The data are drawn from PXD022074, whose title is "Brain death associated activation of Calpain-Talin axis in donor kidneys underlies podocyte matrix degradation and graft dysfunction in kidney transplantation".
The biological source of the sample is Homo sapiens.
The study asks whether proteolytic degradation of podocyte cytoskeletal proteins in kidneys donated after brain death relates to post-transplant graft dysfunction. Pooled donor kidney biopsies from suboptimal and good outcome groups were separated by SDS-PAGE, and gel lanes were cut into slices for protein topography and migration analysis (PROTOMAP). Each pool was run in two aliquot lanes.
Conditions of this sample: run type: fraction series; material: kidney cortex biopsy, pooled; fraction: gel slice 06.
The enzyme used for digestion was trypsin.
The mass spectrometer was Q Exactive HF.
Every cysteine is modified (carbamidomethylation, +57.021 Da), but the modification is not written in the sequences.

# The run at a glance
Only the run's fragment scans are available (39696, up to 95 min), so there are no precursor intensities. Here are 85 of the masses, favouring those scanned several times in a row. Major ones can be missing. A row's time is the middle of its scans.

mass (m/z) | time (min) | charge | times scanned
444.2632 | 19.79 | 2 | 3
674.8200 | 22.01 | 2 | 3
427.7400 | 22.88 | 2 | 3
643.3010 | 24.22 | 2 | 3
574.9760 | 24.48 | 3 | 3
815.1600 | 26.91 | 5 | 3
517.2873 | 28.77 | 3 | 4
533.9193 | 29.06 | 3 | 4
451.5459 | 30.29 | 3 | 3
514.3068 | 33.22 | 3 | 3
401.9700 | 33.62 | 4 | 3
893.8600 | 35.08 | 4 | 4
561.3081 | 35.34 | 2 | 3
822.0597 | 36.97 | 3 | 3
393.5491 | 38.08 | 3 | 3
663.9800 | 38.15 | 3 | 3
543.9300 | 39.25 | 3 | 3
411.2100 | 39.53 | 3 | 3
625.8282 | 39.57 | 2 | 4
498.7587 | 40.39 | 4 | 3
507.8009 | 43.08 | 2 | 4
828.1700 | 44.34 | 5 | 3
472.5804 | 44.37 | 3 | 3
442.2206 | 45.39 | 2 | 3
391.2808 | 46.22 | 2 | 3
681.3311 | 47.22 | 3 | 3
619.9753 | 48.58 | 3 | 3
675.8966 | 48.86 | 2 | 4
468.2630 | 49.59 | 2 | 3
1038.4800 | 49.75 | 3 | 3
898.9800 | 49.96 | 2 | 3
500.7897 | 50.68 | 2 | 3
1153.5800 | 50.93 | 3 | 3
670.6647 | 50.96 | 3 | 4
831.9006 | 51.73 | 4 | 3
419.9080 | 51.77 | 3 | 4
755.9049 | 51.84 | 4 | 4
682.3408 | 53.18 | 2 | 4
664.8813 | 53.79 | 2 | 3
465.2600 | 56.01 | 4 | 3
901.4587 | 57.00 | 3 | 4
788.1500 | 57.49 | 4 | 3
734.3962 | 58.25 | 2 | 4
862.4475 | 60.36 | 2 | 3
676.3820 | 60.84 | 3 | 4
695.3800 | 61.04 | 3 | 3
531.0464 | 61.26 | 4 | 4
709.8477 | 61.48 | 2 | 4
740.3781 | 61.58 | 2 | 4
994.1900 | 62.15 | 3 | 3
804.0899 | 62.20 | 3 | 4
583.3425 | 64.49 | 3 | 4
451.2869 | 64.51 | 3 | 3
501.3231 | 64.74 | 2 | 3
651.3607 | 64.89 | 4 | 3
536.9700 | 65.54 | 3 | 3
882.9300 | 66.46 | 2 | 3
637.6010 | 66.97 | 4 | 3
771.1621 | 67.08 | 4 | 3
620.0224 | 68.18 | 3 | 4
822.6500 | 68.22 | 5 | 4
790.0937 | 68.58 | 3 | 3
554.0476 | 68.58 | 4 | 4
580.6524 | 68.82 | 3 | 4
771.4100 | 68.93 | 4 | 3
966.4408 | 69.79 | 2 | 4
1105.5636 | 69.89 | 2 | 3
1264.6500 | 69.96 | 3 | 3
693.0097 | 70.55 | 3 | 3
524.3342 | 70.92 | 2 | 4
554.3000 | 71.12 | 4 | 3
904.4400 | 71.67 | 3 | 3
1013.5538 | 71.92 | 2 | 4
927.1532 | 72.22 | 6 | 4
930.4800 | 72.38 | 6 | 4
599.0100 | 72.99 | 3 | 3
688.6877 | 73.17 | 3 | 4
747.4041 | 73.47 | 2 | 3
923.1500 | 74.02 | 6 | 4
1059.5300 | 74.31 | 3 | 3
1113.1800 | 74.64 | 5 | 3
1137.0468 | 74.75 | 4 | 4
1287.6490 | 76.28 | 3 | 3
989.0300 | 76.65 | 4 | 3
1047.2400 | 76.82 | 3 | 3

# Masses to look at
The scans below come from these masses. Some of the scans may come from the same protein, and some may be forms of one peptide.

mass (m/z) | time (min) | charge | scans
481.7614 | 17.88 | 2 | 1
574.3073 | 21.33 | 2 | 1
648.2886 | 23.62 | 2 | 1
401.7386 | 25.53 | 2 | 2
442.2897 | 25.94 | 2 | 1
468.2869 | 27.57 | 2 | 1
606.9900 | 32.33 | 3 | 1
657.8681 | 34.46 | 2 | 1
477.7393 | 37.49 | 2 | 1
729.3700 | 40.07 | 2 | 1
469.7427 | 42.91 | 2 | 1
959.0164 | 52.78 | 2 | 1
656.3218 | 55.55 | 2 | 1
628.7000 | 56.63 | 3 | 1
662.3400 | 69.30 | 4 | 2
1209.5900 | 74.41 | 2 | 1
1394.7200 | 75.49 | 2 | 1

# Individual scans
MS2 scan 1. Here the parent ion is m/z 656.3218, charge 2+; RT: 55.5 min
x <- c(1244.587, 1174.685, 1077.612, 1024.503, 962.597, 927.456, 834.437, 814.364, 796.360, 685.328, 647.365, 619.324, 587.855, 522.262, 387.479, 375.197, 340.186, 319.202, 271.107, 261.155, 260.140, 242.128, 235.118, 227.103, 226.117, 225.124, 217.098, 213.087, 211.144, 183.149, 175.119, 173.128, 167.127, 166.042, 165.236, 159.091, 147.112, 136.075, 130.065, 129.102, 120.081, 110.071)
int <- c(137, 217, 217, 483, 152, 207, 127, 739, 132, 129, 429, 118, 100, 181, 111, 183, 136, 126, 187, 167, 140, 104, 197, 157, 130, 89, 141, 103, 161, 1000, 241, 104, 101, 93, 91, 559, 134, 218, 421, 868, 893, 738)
Candidate: WTPIEYFNNK (prob. 99%)
Protein: Unconventional myosin-Ie (MYO1E, Q12965)
Matched peaks: y1+ 147.11, y2+ 261.16, y3+ 375.20, y4+ 522.26, y5+ 685.33, y6+ 814.36, y7+ 927.46, y8+ 1024.50, y1-H2O+ 129.10, y6-H2O+ 796.36, a2+ 260.14, internal-PIE 340.19, Imm-F 120.08, Imm-Y 136.08, Imm-W 159.09

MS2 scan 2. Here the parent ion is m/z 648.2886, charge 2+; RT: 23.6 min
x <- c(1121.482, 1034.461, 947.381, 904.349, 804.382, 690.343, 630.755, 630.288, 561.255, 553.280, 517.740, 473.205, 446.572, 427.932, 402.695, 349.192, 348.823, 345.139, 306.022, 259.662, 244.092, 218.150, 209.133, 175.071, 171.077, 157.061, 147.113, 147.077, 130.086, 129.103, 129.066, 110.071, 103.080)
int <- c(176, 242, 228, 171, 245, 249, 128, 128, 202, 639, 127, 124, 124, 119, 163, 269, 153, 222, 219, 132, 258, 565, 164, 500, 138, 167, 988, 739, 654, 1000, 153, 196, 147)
Candidate: SSSTENHGFMAK (prob. 99%)
Protein: Cubilin (CUBN, O60494)
Matched peaks: y1+ 147.11, y2+ 218.15, y3+ 349.19, y5+ 553.28, y6+ 690.34, y7+ 804.38, y7++ 402.70, y9+ 1034.46, y9++ 517.74, y10++ 561.26, b2+ 175.07, b9+ 947.38, y1-H2O+ 129.10, y1-NH3+ 130.09, b2-H2O+ 157.06, b3-H2O+ 244.09, b4-H2O+ 345.14, a2+ 147.08, Imm-H 110.07

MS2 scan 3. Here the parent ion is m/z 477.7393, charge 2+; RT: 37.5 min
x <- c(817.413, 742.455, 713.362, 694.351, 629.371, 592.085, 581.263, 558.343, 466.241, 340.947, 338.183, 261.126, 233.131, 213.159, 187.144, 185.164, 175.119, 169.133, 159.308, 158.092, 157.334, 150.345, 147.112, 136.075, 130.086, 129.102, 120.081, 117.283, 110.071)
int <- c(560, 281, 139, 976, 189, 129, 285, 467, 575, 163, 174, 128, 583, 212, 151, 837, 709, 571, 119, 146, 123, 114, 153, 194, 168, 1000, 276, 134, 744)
Candidate: M(ox)LLDQYR (prob. 99%)
Protein: Alpha-mannosidase 2 (MAN2A1, Q16706)
Matched peaks: y1+ 175.12, y2+ 338.18, y3+ 466.24, y4+ 581.26, y5+ 694.35, b2+ 261.13, y1-NH3+ 158.09, a2+ 233.13, Imm-Y 136.08

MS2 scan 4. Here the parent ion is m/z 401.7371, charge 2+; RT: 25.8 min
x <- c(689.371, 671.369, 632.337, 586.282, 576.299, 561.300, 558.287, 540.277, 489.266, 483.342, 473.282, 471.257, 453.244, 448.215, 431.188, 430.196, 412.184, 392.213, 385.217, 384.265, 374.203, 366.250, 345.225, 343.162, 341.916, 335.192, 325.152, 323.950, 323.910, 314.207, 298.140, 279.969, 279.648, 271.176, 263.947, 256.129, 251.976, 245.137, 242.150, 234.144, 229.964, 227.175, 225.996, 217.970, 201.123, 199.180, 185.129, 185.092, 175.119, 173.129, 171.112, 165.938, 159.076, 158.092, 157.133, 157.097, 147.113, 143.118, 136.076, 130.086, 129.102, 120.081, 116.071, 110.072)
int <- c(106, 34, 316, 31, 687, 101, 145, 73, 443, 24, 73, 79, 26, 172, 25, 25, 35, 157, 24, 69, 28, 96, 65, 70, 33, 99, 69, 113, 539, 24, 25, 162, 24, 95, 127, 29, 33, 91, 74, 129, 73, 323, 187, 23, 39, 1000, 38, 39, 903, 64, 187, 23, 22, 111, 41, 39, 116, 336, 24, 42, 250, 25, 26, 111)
Candidate: LLSPGTSK (prob. 99%)
Protein: Intersectin-1 (ITSN1, Q15811)
Matched peaks: y1+ 147.11, y2+ 234.14, y3+ 335.19, y4+ 392.21, y5+ 489.27, y5++ 245.14, y6+ 576.30, b2+ 227.18, b3+ 314.21, y1-H2O+ 129.10, y1-NH3+ 130.09, y4-H2O+ 374.20, y5-H2O+ 471.26, y6-H2O+ 558.29, y6-H2O++ 279.65, y7-H2O+ 671.37, a2+ 199.18, internal-SP-CO 157.10, internal-GT 159.08, internal-LS-CO 173.13, internal-SP 185.09, internal-LS 201.12, internal-PGT 256.13, internal-SPGT 343.16

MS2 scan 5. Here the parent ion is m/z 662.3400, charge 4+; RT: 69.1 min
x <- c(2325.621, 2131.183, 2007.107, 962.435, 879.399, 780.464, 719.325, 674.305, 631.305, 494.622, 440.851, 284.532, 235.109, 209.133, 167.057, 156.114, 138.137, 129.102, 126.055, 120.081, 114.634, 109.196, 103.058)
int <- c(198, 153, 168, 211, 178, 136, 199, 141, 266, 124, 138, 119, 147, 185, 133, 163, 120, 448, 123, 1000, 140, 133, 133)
Candidate: VKIQFGTLSDFFDALDKADETQR as its M+2 isotope (prob. 60%); or something unlisted (prob. 40%)
Protein: Alpha-mannosidase 2 (MAN2A1, Q16706), if the peptide is right
Matched peaks: y6+ 719.33, y8+ 962.44, y11++ 631.31, y15++ 879.40, Imm-F 120.08

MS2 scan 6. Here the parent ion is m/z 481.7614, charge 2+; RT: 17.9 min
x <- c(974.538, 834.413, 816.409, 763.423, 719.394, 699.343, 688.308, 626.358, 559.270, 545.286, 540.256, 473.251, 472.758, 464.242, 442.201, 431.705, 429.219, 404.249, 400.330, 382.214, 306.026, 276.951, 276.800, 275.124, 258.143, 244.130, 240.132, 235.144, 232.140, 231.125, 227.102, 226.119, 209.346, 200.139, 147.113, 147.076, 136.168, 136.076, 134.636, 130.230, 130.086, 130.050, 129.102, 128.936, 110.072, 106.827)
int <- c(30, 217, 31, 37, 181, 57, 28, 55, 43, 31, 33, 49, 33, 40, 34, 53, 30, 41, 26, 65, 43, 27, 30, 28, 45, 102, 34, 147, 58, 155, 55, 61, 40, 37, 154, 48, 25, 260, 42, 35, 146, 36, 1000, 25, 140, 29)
Candidate: KDSLDKEK (prob. 99%)
Protein: Ceruloplasmin (CP, P00450)
Matched peaks: y1+ 147.11, y3+ 404.25, y6+ 719.39, y7+ 834.41, b2+ 244.13, b5+ 559.27, b7+ 816.41, y1-H2O+ 129.10, y1-NH3+ 130.09, y2-H2O+ 258.14, b2-H2O+ 226.12, b2-NH3+ 227.10, parent-H2O++ 472.76, parent-NH3++ 473.25

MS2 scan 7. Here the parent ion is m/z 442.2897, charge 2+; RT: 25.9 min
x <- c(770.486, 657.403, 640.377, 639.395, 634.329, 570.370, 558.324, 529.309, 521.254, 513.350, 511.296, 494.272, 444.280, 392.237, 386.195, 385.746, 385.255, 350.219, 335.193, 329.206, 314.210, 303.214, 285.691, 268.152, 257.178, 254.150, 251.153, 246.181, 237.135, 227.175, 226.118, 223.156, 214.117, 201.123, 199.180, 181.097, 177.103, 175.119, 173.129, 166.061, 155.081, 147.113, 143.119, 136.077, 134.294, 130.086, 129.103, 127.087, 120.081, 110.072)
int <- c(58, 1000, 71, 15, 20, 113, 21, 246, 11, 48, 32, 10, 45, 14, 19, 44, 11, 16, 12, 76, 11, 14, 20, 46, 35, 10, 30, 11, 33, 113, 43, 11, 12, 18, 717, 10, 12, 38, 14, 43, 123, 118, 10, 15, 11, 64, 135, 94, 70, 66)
Candidate: LISGPIRK (prob. 99%)
Protein: Intersectin-1 (ITSN1, Q15811)
Matched peaks: y1+ 147.11, y2+ 303.21, y4+ 513.35, y4++ 257.18, y5+ 570.37, y5++ 285.69, y6+ 657.40, y6++ 329.21, y7+ 770.49, y7++ 385.75, b2+ 227.18, b3+ 314.21, y1-H2O+ 129.10, y1-NH3+ 130.09, y6-H2O+ 639.40, y6-NH3+ 640.38, a2+ 199.18, internal-GP-CO 127.09, internal-GP 155.08, internal-IS-CO 173.13, internal-IS 201.12

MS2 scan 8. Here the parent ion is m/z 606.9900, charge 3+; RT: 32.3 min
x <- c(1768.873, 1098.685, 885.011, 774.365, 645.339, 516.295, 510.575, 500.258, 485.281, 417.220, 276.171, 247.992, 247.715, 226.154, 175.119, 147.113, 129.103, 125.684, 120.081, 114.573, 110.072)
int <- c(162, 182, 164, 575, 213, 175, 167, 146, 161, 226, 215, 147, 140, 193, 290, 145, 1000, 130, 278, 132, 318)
Candidate: SRLQFSTPKEEVGANR (prob. 90%)
Protein: Cadherin-related family member 2 (CDHR2, Q9BYE9)
Matched peaks: y1+ 175.12, y4+ 417.22, y5+ 516.30, y6+ 645.34, y7+ 774.37, y9++ 500.26, b4+ 485.28, internal-PK 226.15, Imm-F 120.08

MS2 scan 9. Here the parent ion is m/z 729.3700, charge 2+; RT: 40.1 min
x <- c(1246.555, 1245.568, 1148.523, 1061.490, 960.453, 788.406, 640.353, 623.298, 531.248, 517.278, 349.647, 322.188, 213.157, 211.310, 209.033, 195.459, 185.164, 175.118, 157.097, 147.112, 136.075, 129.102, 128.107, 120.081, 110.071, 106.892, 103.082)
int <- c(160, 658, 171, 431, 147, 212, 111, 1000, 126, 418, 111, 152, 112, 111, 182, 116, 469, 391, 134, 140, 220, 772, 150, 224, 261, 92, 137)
Candidate: VIPSTGDSEHLFR (prob. 99%)
Protein: Cadherin-related family member 2 (CDHR2, Q9BYE9)
Matched peaks: y1+ 175.12, y2+ 322.19, y6+ 788.41, y8+ 960.45, y9+ 1061.49, y9++ 531.25, y10+ 1148.52, y11+ 1245.57, y11++ 623.30, b2+ 213.16, a2+ 185.16, Imm-H 110.07, Imm-F 120.08

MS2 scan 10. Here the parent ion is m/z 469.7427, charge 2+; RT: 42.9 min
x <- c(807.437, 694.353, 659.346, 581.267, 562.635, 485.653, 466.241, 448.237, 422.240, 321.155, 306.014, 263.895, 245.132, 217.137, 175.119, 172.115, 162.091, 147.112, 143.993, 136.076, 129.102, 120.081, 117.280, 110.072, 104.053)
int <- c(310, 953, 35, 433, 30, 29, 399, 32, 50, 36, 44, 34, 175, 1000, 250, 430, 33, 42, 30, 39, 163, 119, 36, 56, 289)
Relative to scan 3, the neutral mass is about 15.99 Da lighter. Recurring here: that scan's y1+, y3+, y4+ and y5+. Moved by the same mass: that scan's b2+ to 245.13.
Candidate: MLLDQYR (prob. 99%)
Protein: Alpha-mannosidase 2 (MAN2A1, Q16706)
Matched peaks: y1+ 175.12, y3+ 466.24, y4+ 581.27, y5+ 694.35, y6+ 807.44, b2+ 245.13, y2-NH3+ 321.16, a2+ 217.14, Imm-M 104.05, Imm-Y 136.08

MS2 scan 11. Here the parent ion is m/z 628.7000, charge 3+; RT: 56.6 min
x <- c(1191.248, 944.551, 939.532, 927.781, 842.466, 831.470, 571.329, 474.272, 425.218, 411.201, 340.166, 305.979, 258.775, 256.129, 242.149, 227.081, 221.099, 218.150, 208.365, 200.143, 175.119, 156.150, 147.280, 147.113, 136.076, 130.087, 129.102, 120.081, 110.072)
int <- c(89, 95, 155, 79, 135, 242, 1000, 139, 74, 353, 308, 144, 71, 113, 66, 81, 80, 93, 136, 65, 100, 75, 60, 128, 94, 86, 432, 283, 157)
Candidate: LKLQGYQLPSALPPVMK as its M+1 isotope (prob. 90%)
Protein: Intersectin-1 (ITSN1, Q15811)
Matched peaks: y1+ 147.11, y4+ 474.27, y5+ 571.33, y8+ 842.47, y9+ 939.53, b7+ 831.47, b8+ 944.55, y1-H2O+ 129.10, y1-NH3+ 130.09, internal-LQ 242.15, internal-PSA 256.13, internal-PPVM 425.22, Imm-Y 136.08

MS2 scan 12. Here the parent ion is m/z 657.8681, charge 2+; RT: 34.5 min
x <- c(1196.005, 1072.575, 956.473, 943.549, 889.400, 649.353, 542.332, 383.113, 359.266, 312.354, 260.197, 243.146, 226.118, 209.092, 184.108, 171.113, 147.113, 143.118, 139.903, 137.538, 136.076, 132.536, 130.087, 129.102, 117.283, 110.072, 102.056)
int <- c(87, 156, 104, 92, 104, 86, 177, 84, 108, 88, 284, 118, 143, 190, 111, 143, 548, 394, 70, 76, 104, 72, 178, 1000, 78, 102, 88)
Candidate: NKEQEDIVVLK (prob. 99%)
Protein: Intersectin-1 (ITSN1, Q15811)
Matched peaks: y1+ 147.11, y2+ 260.20, y3+ 359.27, y8+ 943.55, b2+ 243.15, b8+ 956.47, y1-H2O+ 129.10, y1-NH3+ 130.09, b2-NH3+ 226.12, parent-NH3++ 649.35, Imm-E 102.06

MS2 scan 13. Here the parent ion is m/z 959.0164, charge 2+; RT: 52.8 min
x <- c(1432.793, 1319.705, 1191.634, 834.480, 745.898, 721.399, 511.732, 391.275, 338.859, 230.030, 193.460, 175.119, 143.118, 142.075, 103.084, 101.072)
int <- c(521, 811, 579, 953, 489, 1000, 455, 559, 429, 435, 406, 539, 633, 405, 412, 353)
Candidate: GLEQGIQDNKITANLFR (prob. 90%)
Protein: Alpha-mannosidase 2 (MAN2A1, Q16706)
Matched peaks: y1+ 175.12, y6+ 721.40, y7+ 834.48, y11+ 1319.71, y12+ 1432.79, a2+ 143.12, Imm-Q 101.07

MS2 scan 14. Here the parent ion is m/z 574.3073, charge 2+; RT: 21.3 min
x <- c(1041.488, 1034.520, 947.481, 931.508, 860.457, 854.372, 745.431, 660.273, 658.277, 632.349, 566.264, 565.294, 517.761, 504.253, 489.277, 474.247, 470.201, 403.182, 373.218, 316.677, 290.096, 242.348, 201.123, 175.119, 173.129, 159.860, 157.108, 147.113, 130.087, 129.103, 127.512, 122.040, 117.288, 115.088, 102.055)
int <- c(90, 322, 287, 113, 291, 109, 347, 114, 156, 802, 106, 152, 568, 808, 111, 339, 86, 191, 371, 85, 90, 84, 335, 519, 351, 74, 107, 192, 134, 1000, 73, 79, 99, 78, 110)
Candidate: ISSDIKSQNR (prob. 99%)
Protein: Alpha-mannosidase 2 (MAN2A1, Q16706)
Matched peaks: y1+ 175.12, y4+ 504.25, y5+ 632.35, y5++ 316.68, y6+ 745.43, y6++ 373.22, y7+ 860.46, y8+ 947.48, y8++ 474.25, y9+ 1034.52, y9++ 517.76, b2+ 201.12, b4+ 403.18, y1-H2O+ 157.11, a2+ 173.13, internal-SSD 290.10

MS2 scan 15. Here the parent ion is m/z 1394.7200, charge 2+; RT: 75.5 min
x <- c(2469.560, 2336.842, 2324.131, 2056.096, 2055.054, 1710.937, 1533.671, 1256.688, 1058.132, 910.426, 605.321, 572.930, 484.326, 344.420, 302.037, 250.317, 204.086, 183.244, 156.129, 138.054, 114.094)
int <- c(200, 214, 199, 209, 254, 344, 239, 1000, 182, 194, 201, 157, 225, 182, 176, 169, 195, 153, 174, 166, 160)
Candidate: SATLCSLPSCPPFIPLNFEATPIVR as its M+1 isotope (prob. 60%); or something unlisted (prob. 40%)
Protein: Elongation factor-like GTPase 1 (EFL1, Q7Z2Z2), if the peptide is right
Matched peaks: y4+ 484.33, y11+ 1256.69, y15+ 1710.94, y18+ 2055.05

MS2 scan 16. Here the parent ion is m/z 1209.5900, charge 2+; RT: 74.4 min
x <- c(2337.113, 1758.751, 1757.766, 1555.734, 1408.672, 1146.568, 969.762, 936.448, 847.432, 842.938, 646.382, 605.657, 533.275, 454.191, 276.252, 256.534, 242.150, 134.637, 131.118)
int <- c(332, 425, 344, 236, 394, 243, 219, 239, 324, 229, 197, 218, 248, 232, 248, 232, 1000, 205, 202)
Candidate: IQFGTLSDFFDALDKADETQR as its M+1 isotope (prob. 90%)
Protein: Alpha-mannosidase 2 (MAN2A1, Q16706)
Matched peaks: y4+ 533.28, y7+ 847.43, y10+ 1146.57, y12+ 1408.67, y13+ 1555.73, y15+ 1757.77, b2+ 242.15

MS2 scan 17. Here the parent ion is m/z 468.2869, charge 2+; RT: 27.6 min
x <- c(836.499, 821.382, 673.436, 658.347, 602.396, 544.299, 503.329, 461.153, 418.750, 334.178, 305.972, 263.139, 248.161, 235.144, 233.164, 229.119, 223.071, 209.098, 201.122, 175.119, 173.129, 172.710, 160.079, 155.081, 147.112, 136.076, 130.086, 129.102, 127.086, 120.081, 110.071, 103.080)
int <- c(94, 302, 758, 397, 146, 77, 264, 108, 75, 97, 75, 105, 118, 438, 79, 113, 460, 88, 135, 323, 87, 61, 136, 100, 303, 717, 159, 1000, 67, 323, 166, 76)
Candidate: VYAVLSKR (prob. 99%)
Protein: Elongation factor-like GTPase 1 (EFL1, Q7Z2Z2)
Matched peaks: y1+ 175.12, y4+ 503.33, y5+ 602.40, y6+ 673.44, y7+ 836.50, y7++ 418.75, b2+ 263.14, b3+ 334.18, a2+ 235.14, internal-LS-CO 173.13, internal-LS 201.12, Imm-Y 136.08

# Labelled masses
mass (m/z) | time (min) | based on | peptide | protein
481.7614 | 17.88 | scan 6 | KDSLDKEK | CP
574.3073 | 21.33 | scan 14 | ISSDIKSQNR | MAN2A1
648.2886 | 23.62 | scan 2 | SSSTENHGFMAK | CUBN
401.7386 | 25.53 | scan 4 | LLSPGTSK | ITSN1
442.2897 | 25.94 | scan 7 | LISGPIRK | ITSN1
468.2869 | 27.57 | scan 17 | VYAVLSKR | EFL1
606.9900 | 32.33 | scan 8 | SRLQFSTPKEEVGANR | CDHR2
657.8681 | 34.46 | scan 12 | NKEQEDIVVLK | ITSN1
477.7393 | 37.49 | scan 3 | M(ox)LLDQYR | MAN2A1
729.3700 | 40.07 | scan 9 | VIPSTGDSEHLFR | CDHR2
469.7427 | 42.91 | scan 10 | MLLDQYR | MAN2A1
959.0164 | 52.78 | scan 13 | GLEQGIQDNKITANLFR | MAN2A1
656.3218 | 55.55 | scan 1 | WTPIEYFNNK | MYO1E
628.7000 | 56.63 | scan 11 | LKLQGYQLPSALPPVMK as its M+1 isotope | ITSN1
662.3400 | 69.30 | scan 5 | VKIQFGTLSDFFDALDKADETQR as its M+2 isotope (uncertain) | MAN2A1, if the peptide is right
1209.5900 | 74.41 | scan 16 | IQFGTLSDFFDALDKADETQR as its M+1 isotope | MAN2A1
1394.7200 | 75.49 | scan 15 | SATLCSLPSCPPFIPLNFEATPIVR as its M+1 isotope (uncertain) | EFL1, if the peptide is right

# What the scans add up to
- Scans 3, 10, 13, 14 and 16: 4 peptides of Alpha-mannosidase 2 (MAN2A1, Q16706). These scans cover residues 402-408, 459-479, 882-891 and 965-981 of its 1144 residues. Scan 5 may belong here too.
- Scans 4, 7, 11 and 12: 4 peptides of Intersectin-1 (ITSN1, Q15811). These scans cover residues 87-103, 462-472, 968-975 and 1135-1142 of its 1721 residues.
- Scans 8 and 9: 2 peptides of Cadherin-related family member 2 (CDHR2, Q9BYE9). These scans cover residues 166-178 and 1049-1064 of its 1310 residues.